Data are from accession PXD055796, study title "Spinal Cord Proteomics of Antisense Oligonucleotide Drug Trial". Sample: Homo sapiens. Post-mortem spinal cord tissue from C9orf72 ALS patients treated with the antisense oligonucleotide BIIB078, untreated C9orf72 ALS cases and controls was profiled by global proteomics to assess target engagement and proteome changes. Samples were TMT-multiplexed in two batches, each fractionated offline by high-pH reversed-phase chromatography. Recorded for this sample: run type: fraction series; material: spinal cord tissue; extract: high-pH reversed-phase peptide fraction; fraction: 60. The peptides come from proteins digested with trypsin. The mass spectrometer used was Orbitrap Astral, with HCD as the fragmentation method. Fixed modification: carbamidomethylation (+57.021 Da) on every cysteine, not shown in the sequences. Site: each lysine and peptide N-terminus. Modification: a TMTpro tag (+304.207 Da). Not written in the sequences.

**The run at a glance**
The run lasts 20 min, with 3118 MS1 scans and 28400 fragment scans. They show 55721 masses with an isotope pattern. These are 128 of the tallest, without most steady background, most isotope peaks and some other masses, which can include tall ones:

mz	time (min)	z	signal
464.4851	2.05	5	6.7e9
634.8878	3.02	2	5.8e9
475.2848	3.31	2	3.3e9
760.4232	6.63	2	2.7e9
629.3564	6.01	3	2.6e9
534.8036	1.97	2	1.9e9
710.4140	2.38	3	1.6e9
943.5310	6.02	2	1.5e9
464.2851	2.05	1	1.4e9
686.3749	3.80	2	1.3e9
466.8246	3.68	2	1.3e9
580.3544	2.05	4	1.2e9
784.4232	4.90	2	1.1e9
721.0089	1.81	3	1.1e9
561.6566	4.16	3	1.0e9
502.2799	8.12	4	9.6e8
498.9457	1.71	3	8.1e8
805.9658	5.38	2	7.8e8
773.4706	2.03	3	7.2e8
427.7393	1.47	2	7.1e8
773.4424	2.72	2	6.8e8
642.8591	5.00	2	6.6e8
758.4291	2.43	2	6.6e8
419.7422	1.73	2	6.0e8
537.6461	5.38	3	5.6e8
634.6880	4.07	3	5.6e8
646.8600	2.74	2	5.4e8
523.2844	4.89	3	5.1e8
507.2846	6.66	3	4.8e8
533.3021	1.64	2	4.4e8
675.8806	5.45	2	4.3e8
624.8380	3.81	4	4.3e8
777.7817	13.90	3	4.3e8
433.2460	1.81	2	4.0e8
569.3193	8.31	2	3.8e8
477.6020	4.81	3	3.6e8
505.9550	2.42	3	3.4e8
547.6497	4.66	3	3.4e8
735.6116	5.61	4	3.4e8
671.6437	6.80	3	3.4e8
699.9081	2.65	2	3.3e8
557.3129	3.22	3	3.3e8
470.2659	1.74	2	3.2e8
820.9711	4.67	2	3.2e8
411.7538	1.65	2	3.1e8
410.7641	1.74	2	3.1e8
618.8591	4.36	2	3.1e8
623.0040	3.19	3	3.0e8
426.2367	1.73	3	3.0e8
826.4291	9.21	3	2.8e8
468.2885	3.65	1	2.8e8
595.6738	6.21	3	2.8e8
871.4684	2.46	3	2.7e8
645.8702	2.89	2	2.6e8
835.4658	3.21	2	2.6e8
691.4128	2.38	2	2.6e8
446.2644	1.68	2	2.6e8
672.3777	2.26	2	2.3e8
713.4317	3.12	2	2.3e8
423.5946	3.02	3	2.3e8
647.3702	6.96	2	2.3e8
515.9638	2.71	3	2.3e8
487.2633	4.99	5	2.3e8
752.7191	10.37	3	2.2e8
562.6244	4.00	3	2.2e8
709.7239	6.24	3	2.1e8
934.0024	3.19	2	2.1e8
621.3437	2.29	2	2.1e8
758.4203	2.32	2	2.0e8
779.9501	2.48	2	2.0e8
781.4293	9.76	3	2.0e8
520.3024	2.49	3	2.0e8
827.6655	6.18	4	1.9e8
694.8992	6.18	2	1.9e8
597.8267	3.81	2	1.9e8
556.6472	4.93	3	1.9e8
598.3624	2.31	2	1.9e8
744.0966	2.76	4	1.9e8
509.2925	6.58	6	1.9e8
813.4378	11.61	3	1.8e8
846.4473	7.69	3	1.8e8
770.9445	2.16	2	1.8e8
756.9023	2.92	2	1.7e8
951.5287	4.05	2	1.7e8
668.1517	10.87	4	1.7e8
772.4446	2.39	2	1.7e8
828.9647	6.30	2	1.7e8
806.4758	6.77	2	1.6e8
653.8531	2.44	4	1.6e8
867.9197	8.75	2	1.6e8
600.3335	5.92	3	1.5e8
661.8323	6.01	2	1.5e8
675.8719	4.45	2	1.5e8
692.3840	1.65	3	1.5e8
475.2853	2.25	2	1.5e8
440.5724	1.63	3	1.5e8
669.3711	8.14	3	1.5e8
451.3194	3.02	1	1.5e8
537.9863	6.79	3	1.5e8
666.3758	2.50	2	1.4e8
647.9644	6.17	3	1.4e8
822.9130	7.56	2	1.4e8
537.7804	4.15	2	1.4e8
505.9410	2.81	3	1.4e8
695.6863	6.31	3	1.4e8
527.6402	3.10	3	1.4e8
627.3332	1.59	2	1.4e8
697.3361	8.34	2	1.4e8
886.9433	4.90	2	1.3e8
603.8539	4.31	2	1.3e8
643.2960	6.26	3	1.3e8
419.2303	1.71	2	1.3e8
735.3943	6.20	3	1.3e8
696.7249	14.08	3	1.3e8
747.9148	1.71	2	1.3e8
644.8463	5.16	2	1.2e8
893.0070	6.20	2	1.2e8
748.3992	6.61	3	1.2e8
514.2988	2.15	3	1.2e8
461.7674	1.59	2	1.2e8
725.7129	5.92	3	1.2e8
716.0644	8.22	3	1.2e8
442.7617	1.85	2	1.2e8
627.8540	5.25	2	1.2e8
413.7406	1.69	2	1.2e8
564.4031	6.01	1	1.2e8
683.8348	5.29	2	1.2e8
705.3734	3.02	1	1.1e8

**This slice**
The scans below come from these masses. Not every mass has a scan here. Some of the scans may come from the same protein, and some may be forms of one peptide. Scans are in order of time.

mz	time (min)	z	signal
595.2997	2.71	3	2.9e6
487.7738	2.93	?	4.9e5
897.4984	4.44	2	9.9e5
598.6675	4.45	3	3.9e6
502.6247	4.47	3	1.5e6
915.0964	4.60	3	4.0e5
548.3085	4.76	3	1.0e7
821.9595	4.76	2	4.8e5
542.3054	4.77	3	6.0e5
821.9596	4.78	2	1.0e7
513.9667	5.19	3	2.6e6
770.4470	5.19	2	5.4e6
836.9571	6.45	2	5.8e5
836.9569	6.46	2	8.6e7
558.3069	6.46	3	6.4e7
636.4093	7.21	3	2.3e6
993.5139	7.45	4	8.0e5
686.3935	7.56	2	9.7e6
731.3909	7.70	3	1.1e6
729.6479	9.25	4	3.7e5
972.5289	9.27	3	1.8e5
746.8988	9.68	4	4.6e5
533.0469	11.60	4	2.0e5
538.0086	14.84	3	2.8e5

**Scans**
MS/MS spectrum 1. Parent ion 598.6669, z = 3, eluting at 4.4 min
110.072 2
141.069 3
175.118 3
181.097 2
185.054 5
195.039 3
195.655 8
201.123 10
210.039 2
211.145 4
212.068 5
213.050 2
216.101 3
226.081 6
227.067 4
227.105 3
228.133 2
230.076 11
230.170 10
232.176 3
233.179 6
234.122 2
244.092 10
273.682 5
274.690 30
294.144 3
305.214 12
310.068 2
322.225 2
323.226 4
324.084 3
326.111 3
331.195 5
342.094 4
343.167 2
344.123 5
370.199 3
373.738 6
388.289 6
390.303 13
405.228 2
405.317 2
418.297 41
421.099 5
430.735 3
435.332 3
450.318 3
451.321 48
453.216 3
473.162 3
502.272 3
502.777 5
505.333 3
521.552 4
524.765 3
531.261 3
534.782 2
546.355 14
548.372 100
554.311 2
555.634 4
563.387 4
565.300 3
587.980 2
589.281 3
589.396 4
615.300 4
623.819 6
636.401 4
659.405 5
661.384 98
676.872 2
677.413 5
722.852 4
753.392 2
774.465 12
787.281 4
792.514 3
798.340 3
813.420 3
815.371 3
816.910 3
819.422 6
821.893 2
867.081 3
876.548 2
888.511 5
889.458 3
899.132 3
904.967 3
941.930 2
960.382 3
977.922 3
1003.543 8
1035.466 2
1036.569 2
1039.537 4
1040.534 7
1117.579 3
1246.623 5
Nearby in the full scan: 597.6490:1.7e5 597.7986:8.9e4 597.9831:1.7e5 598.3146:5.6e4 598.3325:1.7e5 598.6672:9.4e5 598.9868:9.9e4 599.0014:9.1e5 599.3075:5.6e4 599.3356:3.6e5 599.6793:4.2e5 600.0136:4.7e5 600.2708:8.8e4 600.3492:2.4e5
Top candidate: IQDINDNEPK (confidence 0.99)
Protein: Cadherin-20 (CDH20, Q9HBT6) (or a close relative)
Assignments: {"451.321": "y1", "548.372": "y2", "274.690": "y2 2+", "677.413": "y3", "418.297": "b1", "546.355": "b2", "661.384": "b3", "774.465": "b4", "888.511": "b5", "1003.543": "b6", "1117.579": "b7", "1246.623": "b8", "659.405": "y3-H2O", "889.458": "y5-NH3", "390.303": "a1", "227.105": "int EP", "228.133": "int IN", "230.076": "int ND", "244.092": "int QD", "473.162": "int NDNE", "305.214": "tag ion"}

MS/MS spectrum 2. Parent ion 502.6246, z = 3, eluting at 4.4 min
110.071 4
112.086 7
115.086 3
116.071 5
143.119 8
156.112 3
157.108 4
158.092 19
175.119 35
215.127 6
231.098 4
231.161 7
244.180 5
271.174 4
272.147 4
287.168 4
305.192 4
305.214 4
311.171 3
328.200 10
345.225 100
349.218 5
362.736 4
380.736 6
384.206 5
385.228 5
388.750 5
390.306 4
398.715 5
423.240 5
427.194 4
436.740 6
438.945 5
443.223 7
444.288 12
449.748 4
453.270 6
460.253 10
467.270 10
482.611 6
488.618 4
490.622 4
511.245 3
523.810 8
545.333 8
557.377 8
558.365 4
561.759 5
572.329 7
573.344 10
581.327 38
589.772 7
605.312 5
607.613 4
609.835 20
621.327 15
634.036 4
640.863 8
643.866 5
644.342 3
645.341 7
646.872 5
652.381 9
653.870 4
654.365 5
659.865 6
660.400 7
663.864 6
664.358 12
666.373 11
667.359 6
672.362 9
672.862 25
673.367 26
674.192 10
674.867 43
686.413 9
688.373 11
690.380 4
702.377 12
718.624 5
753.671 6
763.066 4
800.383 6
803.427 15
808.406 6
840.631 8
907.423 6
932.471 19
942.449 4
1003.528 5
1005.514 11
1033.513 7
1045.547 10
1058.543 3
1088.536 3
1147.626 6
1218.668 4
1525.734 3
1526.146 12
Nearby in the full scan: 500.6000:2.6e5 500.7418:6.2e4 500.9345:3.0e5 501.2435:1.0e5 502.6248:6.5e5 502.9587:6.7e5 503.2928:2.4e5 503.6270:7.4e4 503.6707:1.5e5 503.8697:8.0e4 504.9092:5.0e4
Top candidate: RLETELDGLR (confidence 0.99)
Protein: 3-hydroxyanthranilate 3,4-dioxygenase (HAAO, P46952)
Assignments: {"175.119": "y1", "345.225": "y3", "460.253": "y4", "573.344": "y5", "287.168": "y5 2+", "702.377": "y6", "803.427": "y7", "932.471": "y8", "1045.547": "y9", "231.161": "b1 2+", "467.270": "b5 2+", "523.810": "b6 2+", "581.327": "b7 2+", "1218.668": "b8", "609.835": "b8 2+", "666.373": "b9 2+", "157.108": "y1-H2O", "158.092": "y1-NH3", "271.174": "y2-NH3", "328.200": "y3-NH3", "443.223": "y4-NH3", "557.377": "b2-NH3", "686.413": "b3-NH3", "572.329": "b7-H2O 2+", "231.098": "int ET", "112.086": "imm(R-NH3)", "305.214": "tag ion"}

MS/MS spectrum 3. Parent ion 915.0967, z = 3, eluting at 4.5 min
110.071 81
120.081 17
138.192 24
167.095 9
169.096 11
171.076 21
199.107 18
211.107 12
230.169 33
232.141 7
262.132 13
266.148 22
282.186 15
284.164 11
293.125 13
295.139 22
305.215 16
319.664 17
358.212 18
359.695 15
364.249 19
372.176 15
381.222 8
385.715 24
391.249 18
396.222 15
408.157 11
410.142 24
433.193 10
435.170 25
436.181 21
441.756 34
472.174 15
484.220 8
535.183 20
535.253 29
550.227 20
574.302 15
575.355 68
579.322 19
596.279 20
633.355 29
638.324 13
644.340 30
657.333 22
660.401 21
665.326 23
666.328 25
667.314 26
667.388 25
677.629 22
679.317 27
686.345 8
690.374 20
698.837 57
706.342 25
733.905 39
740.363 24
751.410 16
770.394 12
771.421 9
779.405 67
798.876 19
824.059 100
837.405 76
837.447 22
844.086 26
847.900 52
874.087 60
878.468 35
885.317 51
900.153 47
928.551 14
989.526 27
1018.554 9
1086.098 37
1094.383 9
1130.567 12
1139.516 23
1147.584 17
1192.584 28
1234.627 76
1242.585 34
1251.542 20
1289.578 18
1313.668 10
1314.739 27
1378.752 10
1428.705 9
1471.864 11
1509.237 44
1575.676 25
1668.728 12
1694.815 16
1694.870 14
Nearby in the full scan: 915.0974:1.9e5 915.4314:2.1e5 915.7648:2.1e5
Top candidate: unidentified

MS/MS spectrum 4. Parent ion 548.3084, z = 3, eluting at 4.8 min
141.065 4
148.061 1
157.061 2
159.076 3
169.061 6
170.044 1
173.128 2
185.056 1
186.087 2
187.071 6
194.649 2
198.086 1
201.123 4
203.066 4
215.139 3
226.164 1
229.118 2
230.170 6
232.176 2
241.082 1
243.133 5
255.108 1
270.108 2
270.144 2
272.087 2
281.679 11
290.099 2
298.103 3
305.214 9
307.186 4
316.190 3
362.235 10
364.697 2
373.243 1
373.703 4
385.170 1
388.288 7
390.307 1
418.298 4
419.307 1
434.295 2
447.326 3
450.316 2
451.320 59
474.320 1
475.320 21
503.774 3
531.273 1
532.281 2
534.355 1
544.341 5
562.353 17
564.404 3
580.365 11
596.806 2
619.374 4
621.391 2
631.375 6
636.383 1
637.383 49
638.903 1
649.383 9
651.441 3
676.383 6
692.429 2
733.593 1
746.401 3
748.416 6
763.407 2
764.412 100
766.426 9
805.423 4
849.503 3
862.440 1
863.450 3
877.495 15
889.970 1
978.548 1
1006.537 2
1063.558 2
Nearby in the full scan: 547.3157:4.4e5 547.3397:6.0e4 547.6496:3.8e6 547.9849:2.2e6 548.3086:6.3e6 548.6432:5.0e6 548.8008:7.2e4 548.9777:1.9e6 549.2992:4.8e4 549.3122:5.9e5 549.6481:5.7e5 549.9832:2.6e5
Top candidate: GLSSDLEGEK (confidence 0.99)
Protein: A-kinase anchor protein 12 (AKAP12, Q02952)
Assignments: {"451.320": "y1", "226.164": "y1 2+", "580.365": "y2", "637.383": "y3", "766.426": "y4", "362.235": "b1", "475.320": "b2", "562.353": "b3", "649.383": "b4", "764.412": "b5", "877.495": "b6", "1006.537": "b7", "1063.558": "b8", "434.295": "y1-NH3", "281.679": "y2-H2O 2+", "619.374": "y3-H2O", "748.416": "y4-H2O", "532.281": "y7-H2O 2+", "544.341": "b3-H2O", "631.375": "b4-H2O", "746.401": "b5-H2O", "447.326": "a2", "534.355": "a3", "621.391": "a4", "849.503": "a6", "978.548": "a7", "159.076": "int EG-CO", "169.061": "int EG-H2O", "173.128": "int LS-CO", "185.056": "int SD-H2O", "187.071": "int EG", "201.123": "int LS", "203.066": "int SD", "215.139": "int LE-CO", "229.118": "int DL", "243.133": "int LE", "272.087": "int SSD-H2O", "290.099": "int SSD", "305.214": "tag ion"}

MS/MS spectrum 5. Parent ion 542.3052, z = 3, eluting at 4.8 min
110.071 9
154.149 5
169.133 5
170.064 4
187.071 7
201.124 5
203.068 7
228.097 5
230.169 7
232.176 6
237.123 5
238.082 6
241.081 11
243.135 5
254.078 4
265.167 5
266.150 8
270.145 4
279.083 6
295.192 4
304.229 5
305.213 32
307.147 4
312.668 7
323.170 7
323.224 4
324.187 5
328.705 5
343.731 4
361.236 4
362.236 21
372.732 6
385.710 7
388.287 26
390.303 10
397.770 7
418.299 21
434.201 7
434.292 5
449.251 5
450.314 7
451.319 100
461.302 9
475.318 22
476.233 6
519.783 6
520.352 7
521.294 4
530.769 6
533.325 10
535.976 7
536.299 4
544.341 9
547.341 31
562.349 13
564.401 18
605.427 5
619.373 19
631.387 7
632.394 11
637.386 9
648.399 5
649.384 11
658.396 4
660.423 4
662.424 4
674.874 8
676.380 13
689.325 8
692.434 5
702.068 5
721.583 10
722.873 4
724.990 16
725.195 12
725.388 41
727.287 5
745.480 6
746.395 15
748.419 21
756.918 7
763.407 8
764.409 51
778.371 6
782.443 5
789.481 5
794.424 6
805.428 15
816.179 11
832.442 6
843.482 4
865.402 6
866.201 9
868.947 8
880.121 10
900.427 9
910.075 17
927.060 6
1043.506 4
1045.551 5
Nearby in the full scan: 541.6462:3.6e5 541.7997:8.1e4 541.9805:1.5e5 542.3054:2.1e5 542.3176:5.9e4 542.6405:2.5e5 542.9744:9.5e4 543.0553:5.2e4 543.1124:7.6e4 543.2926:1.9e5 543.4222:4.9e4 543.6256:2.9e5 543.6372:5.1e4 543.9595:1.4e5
Top candidate: GLSSDLE(-h2o)GEK (confidence 0.45); or GLSSDLEGE(-h2o)K (confidence 0.40)
Same sequence; the site is what is uncertain.
Protein: A-kinase anchor protein 12 (AKAP12, Q02952)
Assignments, assuming the first: {"451.319": "y1", "637.386": "y3", "748.419": "y4", "362.236": "b1", "475.318": "b2", "562.349": "b3", "649.384": "b4", "764.409": "b5", "1045.551": "b8", "434.292": "y1-NH3", "619.373": "y3-H2O", "843.482": "y5-H2O", "544.341": "b3-H2O", "746.395": "b5-H2O", "536.299": "parent-H2O 3+", "305.213": "tag ion"}

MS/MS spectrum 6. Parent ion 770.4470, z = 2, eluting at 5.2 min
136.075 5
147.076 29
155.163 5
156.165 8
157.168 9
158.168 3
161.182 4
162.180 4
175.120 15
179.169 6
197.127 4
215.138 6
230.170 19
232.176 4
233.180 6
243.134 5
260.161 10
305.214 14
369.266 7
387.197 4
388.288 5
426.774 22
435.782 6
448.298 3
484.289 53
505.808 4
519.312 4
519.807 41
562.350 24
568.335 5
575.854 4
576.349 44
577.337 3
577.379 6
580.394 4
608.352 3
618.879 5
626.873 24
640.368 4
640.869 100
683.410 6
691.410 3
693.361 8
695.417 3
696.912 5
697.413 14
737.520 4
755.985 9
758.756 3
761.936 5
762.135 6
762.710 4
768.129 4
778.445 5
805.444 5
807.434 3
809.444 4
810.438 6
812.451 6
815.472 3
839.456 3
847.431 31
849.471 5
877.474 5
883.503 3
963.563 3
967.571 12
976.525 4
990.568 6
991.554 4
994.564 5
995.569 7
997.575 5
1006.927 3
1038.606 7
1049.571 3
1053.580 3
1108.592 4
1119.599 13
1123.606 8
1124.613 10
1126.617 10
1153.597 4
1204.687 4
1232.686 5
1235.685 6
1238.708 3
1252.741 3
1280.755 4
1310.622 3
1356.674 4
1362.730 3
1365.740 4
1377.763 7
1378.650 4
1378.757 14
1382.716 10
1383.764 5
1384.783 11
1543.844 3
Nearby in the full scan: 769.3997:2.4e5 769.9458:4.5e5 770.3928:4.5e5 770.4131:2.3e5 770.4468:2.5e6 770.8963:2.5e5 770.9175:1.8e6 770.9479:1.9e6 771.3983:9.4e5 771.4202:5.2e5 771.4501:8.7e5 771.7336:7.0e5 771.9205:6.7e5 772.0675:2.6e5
Top candidate: KDDALELQ (confidence 0.98)
Protein: A-kinase anchor protein 12 (AKAP12, Q02952)
Assignments: {"147.076": "y1", "260.161": "y2", "737.520": "b1", "967.571": "b3", "1038.606": "b4", "519.807": "b4 2+", "576.349": "b5 2+", "640.869": "b6 2+", "697.413": "b7 2+", "243.134": "y2-NH3", "761.936": "parent-NH3 2+", "305.214": "tag ion"}

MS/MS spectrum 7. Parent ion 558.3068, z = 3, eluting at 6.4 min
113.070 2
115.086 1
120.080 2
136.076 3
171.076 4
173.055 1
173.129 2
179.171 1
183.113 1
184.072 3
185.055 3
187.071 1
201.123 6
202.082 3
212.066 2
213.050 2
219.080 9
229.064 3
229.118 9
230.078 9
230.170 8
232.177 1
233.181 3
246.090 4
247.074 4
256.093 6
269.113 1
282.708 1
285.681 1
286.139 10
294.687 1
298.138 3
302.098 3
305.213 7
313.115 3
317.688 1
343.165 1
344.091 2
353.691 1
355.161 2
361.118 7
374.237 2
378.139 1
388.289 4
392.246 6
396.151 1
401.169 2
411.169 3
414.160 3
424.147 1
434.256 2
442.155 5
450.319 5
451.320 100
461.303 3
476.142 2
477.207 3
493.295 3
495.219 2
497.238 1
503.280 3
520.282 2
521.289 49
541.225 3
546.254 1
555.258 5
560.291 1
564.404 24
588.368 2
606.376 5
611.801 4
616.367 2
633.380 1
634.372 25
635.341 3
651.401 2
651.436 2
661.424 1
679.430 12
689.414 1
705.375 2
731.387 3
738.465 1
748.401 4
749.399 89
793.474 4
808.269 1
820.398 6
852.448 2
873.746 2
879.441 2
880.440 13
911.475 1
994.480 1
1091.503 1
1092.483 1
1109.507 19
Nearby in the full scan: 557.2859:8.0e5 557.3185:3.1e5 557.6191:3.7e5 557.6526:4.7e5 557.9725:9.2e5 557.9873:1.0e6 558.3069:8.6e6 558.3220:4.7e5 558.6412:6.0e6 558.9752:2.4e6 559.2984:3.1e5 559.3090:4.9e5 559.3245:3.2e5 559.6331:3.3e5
Top candidate: SEIDMNDIK (confidence 0.99)
Protein: Annexin A1 (ANXA1, P04083)
Assignments: {"451.320": "y1", "564.404": "y2", "282.708": "y2 2+", "679.430": "y3", "793.474": "y4", "392.246": "b1", "521.289": "b2", "634.372": "b3", "749.399": "b4", "880.440": "b5", "994.480": "b6", "1109.507": "b7", "661.424": "y3-H2O", "503.280": "b2-H2O", "616.367": "b3-H2O", "731.387": "b4-H2O", "1091.503": "b7-H2O", "1092.483": "b7-NH3", "493.295": "a2", "606.376": "a3", "852.448": "a5", "201.123": "int ID-CO", "202.082": "int ND-CO", "219.080": "int DM-CO", "229.118": "int ID", "230.078": "int ND", "246.090": "int MN", "247.074": "int DM", "361.118": "int DMN", "476.142": "int DMND", "305.213": "tag ion"}
Likely also present: EEAADLSSLK (3+, m/z 557.65): y3 651.436, b4 705.375, y4 738.465, b5 820.398

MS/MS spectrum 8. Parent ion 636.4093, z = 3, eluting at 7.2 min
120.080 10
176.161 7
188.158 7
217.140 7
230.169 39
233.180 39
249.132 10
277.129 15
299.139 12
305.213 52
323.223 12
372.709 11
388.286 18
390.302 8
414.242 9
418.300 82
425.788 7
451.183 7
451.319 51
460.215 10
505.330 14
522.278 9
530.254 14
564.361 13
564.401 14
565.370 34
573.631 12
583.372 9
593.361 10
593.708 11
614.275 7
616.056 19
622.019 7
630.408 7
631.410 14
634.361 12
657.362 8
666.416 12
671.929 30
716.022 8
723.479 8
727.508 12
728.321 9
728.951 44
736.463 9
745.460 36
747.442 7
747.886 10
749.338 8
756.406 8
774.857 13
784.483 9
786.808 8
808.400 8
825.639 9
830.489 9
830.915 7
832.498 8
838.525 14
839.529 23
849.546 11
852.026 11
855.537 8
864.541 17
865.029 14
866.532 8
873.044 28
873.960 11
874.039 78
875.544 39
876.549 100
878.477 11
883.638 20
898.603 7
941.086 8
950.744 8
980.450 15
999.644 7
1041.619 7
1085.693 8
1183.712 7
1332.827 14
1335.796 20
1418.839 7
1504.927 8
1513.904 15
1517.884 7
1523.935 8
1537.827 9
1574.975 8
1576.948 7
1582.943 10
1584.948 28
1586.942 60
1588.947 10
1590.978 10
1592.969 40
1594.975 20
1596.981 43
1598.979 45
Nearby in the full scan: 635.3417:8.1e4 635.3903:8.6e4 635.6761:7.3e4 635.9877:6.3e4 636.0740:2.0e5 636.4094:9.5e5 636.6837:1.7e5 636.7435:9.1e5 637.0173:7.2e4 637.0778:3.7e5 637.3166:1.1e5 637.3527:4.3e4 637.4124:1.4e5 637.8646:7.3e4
Top candidate: LFTSTGLKK (confidence 0.70); or LFTAKMRK (confidence 0.30)
More than one peptide fits the precursor and some of the fragments.
Protein: A-kinase anchor protein 12 (AKAP12, Q02952), if the peptide is right
Assignments, assuming the first: {"451.319": "y1", "883.638": "y2", "671.929": "y7 2+", "745.460": "y8 2+", "418.300": "b1", "565.370": "b2", "666.416": "b3", "728.951": "b8 2+", "736.463": "y8-H2O 2+", "390.302": "a1", "630.408": "parent-H2O 3+", "120.080": "imm(F)", "305.213": "tag ion"}

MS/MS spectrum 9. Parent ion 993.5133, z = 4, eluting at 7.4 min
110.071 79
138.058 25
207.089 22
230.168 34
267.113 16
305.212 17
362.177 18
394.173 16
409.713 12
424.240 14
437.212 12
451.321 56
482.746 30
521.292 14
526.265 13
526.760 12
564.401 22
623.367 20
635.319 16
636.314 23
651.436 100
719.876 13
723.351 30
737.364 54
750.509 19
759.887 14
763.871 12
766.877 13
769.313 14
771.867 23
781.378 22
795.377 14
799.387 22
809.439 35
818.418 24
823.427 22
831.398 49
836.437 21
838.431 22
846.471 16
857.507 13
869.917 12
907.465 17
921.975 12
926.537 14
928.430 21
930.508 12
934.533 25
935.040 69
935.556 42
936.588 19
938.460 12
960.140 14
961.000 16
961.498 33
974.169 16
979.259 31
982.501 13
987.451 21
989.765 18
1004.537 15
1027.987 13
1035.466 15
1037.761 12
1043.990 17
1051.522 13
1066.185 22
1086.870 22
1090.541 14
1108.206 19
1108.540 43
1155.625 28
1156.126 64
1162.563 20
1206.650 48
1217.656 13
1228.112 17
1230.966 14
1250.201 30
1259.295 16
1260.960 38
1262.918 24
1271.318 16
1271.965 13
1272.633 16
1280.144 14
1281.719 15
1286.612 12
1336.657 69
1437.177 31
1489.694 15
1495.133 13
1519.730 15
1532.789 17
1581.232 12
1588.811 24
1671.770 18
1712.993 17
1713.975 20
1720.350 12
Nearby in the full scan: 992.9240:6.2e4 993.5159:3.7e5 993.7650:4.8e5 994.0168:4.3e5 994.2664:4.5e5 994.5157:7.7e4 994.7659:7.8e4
Top candidate: SEDSIAGSGVEHSTPDTEPGKEESWVSIK (confidence 0.99)
Protein: A-kinase anchor protein 12 (AKAP12, Q02952)
Assignments: {"451.321": "y1", "564.401": "y2", "651.436": "y3", "750.509": "y4", "936.588": "y5", "1281.719": "y8", "1713.975": "y9", "857.507": "y9 2+", "934.533": "y11 2+", "623.367": "y11 3+", "1155.625": "y15 2+", "974.169": "y21 3+", "1532.789": "y23 2+", "521.292": "b2", "636.314": "b3", "723.351": "b4", "836.437": "b5", "907.465": "b6", "1051.522": "b8", "1108.540": "b9", "1336.657": "b11", "737.364": "b12 2+", "831.398": "b14 2+", "818.418": "b5-H2O", "1090.541": "b9-H2O", "771.867": "b13-H2O 2+", "928.430": "b16-H2O 2+", "110.071": "imm(H)", "305.212": "tag ion", "1156.126": "y15 2+ isotope"}

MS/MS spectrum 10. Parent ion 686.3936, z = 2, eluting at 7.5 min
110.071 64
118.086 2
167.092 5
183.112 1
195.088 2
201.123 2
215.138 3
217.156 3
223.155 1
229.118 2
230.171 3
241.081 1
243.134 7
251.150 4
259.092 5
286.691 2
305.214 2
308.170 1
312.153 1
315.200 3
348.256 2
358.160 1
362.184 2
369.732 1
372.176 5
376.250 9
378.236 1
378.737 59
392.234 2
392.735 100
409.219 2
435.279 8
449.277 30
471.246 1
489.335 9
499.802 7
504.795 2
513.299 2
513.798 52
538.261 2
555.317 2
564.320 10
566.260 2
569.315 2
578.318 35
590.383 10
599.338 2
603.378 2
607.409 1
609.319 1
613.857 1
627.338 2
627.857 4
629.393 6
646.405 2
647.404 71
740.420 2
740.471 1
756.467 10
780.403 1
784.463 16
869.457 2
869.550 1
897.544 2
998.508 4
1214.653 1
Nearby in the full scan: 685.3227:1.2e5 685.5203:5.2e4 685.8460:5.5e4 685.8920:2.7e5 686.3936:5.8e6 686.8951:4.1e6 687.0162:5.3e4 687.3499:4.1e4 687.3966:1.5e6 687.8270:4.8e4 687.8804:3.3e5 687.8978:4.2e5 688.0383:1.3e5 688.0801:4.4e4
Top candidate: ALTGHLEEVV (confidence 0.99)
Protein: Annexin A1 (ANXA1, P04083)
Assignments: {"118.086": "y1", "217.156": "y2", "376.250": "b1", "489.335": "b2", "590.383": "b3", "647.404": "b4", "784.463": "b5", "392.735": "b5 2+", "897.544": "b6", "449.277": "b6 2+", "513.798": "b7 2+", "578.318": "b8 2+", "627.857": "b9 2+", "629.393": "b4-H2O", "504.795": "b7-H2O 2+", "569.315": "b8-H2O 2+", "348.256": "a1", "756.467": "a5", "869.550": "a6", "167.092": "int GH-CO", "195.088": "int GH", "201.123": "int EV-CO", "215.138": "int LT", "223.155": "int HL-CO", "229.118": "int EV", "241.081": "int EE-H2O", "243.134": "int LE", "251.150": "int HL", "259.092": "int EE", "308.170": "int GHL", "358.160": "int EEV", "372.176": "int LEE", "409.219": "int LTGH", "471.246": "int LEEV", "110.071": "imm(H)", "305.214": "tag ion"}

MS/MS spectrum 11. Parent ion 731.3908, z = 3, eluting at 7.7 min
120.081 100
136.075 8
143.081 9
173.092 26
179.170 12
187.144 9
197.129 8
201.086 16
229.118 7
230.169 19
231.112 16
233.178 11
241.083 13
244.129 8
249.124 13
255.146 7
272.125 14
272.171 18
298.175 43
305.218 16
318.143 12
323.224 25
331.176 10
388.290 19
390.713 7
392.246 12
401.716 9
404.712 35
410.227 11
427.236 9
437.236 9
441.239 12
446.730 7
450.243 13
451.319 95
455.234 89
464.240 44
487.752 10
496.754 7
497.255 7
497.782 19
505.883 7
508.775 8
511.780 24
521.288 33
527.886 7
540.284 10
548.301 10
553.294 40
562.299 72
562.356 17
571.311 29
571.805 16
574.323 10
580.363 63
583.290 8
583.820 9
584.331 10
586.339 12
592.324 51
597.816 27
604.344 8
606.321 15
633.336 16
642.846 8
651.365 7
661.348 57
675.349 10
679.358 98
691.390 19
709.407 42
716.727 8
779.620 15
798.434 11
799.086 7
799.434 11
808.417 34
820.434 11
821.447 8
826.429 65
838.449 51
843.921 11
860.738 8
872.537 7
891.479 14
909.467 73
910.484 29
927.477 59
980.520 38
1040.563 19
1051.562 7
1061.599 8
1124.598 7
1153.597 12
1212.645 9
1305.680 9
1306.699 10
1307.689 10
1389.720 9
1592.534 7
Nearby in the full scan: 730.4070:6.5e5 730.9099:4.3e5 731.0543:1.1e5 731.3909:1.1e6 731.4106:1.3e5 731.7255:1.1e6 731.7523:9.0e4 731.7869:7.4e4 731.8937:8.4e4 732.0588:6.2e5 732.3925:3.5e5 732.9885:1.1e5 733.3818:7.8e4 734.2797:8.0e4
Top candidate: SEASFTLTAAAEEEK (confidence 0.99)
Protein: A-kinase anchor protein 12 (AKAP12, Q02952)
Assignments: {"451.319": "y1", "580.363": "y2", "709.407": "y3", "838.449": "y4", "980.520": "y6", "1051.562": "y7", "392.246": "b1", "521.288": "b2", "592.324": "b3", "679.358": "b4", "826.429": "b5", "927.477": "b6", "1040.563": "b7", "1212.645": "b9", "562.356": "y2-H2O", "691.390": "y3-H2O", "820.434": "y4-H2O", "891.479": "y5-H2O", "446.730": "y5-NH3 2+", "675.349": "y10-NH3 2+", "574.323": "b3-H2O", "661.348": "b4-H2O", "808.417": "b5-H2O", "651.365": "a4", "798.434": "a5", "143.081": "int AA", "173.092": "int TA", "201.086": "int EA", "231.112": "int FT-H2O", "244.129": "int TAA", "249.124": "int FT", "272.125": "int AAE", "120.081": "imm(F)", "799.434": "a5 isotope"}

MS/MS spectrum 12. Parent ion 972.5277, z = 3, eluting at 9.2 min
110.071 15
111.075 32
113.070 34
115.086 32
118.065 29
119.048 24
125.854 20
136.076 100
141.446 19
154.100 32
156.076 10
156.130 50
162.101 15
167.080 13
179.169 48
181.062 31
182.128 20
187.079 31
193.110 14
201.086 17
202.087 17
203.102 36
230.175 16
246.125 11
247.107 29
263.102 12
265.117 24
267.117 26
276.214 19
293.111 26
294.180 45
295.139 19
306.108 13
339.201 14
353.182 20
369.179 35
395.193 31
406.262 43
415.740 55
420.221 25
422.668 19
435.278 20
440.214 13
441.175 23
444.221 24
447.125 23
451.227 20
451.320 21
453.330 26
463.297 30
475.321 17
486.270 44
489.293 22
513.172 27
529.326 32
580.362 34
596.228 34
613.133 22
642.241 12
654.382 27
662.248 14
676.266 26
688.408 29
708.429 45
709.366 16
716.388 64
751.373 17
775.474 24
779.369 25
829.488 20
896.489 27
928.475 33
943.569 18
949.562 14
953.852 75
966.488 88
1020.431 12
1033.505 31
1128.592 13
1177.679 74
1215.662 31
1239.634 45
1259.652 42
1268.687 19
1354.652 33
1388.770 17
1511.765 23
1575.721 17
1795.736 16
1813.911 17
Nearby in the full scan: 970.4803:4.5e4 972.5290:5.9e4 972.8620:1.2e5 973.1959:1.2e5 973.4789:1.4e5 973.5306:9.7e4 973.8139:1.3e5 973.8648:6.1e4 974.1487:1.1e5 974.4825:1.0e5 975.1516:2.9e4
Top candidate: GAGPEIRDAIQN(deam)PNDIQLQEK (confidence 0.35); or GAGPEIRDAIQNPN(deam)DIQLQEK (confidence 0.10); or GAGPEIRDAIQ(deam)NPNDIQLQEK (confidence 0.05)
Protein: CYFIP-related Rac1 interactor A (CYRIA, Q9H0Q0), if the peptide is right
Assignments, assuming the first: {"451.320": "y1", "580.362": "y2", "949.562": "y5", "1177.679": "y7", "1388.770": "y9", "716.388": "b5"}

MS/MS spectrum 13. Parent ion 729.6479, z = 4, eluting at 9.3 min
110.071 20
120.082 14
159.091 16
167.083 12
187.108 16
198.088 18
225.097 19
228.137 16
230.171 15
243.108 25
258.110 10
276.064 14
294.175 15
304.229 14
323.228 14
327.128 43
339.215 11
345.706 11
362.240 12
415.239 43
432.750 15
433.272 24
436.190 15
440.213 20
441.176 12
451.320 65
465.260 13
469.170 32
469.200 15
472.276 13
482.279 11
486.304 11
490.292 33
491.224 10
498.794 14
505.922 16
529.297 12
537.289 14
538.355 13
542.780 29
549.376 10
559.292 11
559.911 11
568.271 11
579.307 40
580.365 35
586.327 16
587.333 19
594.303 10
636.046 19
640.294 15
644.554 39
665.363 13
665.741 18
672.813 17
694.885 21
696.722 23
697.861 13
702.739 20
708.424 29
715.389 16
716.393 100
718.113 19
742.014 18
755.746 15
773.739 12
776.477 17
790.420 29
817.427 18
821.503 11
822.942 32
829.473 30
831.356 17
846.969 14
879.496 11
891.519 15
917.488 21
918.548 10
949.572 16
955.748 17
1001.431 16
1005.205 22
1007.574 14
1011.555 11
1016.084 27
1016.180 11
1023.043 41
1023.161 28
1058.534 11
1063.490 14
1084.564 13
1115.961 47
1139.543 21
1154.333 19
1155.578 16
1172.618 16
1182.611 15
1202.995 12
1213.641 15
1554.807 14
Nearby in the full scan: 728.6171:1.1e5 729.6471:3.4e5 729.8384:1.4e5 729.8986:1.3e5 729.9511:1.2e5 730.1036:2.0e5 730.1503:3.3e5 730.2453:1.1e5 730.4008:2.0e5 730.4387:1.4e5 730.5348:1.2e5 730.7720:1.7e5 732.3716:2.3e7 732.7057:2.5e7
Top candidate: GAGPEIRDAIQN(deam)PNDIQLQEK (confidence 0.55); or GAGPEIRDAIQNPN(deam)DIQLQEK (confidence 0.20); or GAGPEIRDAIQ(deam)NPNDIQLQEK (confidence 0.10)
Protein: CYFIP-related Rac1 interactor A (CYRIA, Q9H0Q0)
Assignments, assuming the first: {"451.320": "y1", "580.365": "y2", "708.424": "y3", "821.503": "y4", "949.572": "y5", "694.885": "y9 2+", "1213.641": "y18 2+", "362.240": "b1", "433.272": "b2", "490.292": "b3", "716.393": "b5", "829.473": "b6", "586.327": "b9 2+", "345.706": "y3-H2O 2+", "472.276": "b3-H2O", "327.128": "int N(deam)PN", "440.213": "int PNDI", "568.271": "int PNDIQ"}

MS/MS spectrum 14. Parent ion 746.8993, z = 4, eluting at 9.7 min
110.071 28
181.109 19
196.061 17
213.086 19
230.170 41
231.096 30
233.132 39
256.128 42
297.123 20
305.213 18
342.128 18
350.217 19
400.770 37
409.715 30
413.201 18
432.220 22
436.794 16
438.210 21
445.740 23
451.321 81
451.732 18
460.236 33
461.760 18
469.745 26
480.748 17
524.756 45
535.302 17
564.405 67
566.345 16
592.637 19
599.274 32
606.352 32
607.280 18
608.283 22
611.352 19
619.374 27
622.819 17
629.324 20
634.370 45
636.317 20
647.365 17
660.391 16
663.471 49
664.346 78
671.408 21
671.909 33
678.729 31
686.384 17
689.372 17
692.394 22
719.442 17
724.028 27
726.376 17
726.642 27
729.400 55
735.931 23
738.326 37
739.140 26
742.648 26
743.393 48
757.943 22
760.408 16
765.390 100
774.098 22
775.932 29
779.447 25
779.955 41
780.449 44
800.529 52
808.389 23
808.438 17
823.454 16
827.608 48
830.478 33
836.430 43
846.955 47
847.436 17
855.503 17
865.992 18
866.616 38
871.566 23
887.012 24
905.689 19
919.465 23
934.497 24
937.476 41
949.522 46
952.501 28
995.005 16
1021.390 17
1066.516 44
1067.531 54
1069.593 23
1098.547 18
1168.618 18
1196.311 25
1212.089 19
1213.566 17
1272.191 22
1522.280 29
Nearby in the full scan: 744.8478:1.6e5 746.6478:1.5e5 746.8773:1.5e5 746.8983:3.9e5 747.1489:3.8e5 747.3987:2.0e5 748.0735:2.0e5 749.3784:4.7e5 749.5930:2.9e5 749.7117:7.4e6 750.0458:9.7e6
Top candidate: TEETATEM(ox)LTSELQTQAHVIK (confidence 0.99)
Protein: A-kinase anchor protein 12 (AKAP12, Q02952)
Assignments: {"451.321": "y1", "564.405": "y2", "663.471": "y3", "800.529": "y4", "400.770": "y4 2+", "871.566": "y5", "671.408": "y9 2+", "735.931": "y10 2+", "779.447": "y11 2+", "535.302": "b2", "664.346": "b3", "765.390": "b4", "836.430": "b5", "937.476": "b6", "1066.516": "b7", "1213.566": "b8", "606.352": "y8-NH3 2+", "919.465": "b6-H2O", "808.438": "a5", "742.648": "parent-NH3 4+", "350.217": "int HVI", "438.210": "int TQAH", "110.071": "imm(H)", "305.213": "tag ion", "671.909": "y9 2+ isotope", "779.955": "y11 2+ isotope"}

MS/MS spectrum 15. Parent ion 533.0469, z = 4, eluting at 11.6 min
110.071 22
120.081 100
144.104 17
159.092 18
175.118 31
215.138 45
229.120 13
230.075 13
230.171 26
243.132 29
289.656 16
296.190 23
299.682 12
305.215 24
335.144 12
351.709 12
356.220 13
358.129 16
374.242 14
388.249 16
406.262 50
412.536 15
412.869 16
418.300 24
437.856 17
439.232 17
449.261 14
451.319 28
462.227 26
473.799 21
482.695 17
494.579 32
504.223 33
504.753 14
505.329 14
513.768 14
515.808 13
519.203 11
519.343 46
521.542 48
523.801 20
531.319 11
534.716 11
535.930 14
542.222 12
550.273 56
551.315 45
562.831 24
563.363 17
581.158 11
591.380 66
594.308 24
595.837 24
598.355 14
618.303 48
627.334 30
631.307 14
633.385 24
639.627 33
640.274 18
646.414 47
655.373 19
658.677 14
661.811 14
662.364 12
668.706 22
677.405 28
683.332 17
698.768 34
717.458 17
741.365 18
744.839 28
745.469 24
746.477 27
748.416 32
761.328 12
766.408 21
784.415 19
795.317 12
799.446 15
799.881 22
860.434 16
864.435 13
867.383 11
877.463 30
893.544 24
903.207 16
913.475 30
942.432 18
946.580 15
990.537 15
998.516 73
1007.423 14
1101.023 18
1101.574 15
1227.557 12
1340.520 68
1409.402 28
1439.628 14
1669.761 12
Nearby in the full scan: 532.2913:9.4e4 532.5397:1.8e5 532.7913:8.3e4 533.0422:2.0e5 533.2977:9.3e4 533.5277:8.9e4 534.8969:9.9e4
Top candidate: TLNDELEIIEGM(ox)K (confidence 0.99)
Protein: 60 kDa heat shock protein, mitochondrial (HSPD1, P10809)
Assignments: {"451.319": "y1", "598.355": "y2", "299.682": "y2 2+", "655.373": "y3", "784.415": "y4", "449.261": "y5 2+", "406.262": "b1", "519.343": "b2", "633.385": "b3", "748.416": "b4", "877.463": "b5", "990.537": "b6", "591.380": "y3-CH4SO", "766.408": "y4-H2O", "860.434": "b5-NH3", "1101.574": "b7-H2O", "305.215": "tag ion"}

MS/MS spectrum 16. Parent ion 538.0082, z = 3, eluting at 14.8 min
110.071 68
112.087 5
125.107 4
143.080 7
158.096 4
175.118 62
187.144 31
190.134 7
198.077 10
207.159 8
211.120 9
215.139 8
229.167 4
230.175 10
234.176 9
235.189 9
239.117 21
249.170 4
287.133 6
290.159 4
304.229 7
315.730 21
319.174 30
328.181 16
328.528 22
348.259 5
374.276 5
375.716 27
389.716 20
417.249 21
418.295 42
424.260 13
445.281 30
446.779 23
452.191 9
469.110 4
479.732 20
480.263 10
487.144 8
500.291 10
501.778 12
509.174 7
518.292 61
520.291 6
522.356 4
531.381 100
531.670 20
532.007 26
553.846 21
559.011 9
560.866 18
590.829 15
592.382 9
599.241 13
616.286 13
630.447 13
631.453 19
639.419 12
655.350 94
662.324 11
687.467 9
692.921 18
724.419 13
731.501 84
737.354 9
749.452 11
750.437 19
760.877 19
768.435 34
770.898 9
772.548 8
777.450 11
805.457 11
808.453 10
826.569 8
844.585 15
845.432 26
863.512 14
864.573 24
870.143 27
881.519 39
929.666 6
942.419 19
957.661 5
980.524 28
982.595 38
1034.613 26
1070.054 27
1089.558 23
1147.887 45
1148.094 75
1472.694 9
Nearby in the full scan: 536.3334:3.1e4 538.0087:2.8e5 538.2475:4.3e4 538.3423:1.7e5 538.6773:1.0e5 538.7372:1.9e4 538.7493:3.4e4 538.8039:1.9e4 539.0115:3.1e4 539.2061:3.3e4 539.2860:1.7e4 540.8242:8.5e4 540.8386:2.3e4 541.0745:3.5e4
Top candidate: ILVTLLHTLER (confidence 0.99)
Protein: Acetyl-CoA acetyltransferase, cytosolic (ACAT2, Q9BWD1)
Assignments: {"175.118": "y1", "417.249": "y3", "518.292": "y4", "655.350": "y5", "328.181": "y5 2+", "768.435": "y6", "881.519": "y7", "418.295": "b1", "531.381": "b2", "630.447": "b3", "731.501": "b4", "844.585": "b5", "957.661": "b6", "287.133": "y2-NH3", "500.291": "y4-H2O", "319.174": "y5-H2O 2+", "750.437": "y6-H2O", "375.716": "y6-H2O 2+", "863.512": "y7-H2O", "826.569": "b5-H2O", "929.666": "a6", "532.007": "parent-H2O 3+", "187.144": "int TL-CO", "215.139": "int TL", "110.071": "imm(H)", "112.087": "imm(R-NH3)"}

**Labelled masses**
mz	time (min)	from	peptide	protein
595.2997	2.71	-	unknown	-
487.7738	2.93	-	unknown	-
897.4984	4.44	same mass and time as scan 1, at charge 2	IQDINDNEPK	CDH20 (or a close relative)
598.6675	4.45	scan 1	IQDINDNEPK	CDH20 (or a close relative)
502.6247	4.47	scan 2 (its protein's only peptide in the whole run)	RLETELDGLR	HAAO (rests on one peptide)
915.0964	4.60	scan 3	unknown	-
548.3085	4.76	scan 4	GLSSDLEGEK	AKAP12
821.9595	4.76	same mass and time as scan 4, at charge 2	GLSSDLEGEK	AKAP12
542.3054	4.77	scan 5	GLSSDLE(-h2o)GEK (site uncertain)	AKAP12
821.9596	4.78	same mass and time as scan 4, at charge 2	GLSSDLEGEK	AKAP12
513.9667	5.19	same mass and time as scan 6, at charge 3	KDDALELQ	AKAP12
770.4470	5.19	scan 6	KDDALELQ	AKAP12
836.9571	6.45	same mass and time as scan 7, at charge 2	SEIDMNDIK	ANXA1
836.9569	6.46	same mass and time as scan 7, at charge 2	SEIDMNDIK	ANXA1
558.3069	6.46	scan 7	SEIDMNDIK	ANXA1
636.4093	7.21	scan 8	LFTSTGLKK (uncertain)	AKAP12, if the peptide is right
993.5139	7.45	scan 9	SEDSIAGSGVEHSTPDTEPGKEESWVSIK	AKAP12
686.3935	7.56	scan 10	ALTGHLEEVV	ANXA1
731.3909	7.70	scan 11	SEASFTLTAAAEEEK	AKAP12
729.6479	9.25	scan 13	GAGPEIRDAIQN(deam)PNDIQLQEK (uncertain)	CYRIA
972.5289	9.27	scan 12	GAGPEIRDAIQN(deam)PNDIQLQEK (only a guess)	CYRIA, if the peptide is right
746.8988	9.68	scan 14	TEETATEM(ox)LTSELQTQAHVIK	AKAP12
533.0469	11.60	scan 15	TLNDELEIIEGM(ox)K	HSPD1
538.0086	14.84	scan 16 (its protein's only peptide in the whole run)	ILVTLLHTLER	ACAT2 (rests on one peptide)

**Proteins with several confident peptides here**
- Scans 4, 5, 6, 9, 11 and 14: 5 peptides of A-kinase anchor protein 12 (AKAP12, Q02952). These scans cover residues 780-808, 1316-1323, 1415-1429, 1495-1504 and 1564-1584 of its 1782 residues. Scan 8 may belong here too.
- Scans 7 and 10: 2 peptides of Annexin A1 (ANXA1, P04083). These scans cover residues 99-108 and 304-312 of its 346 residues.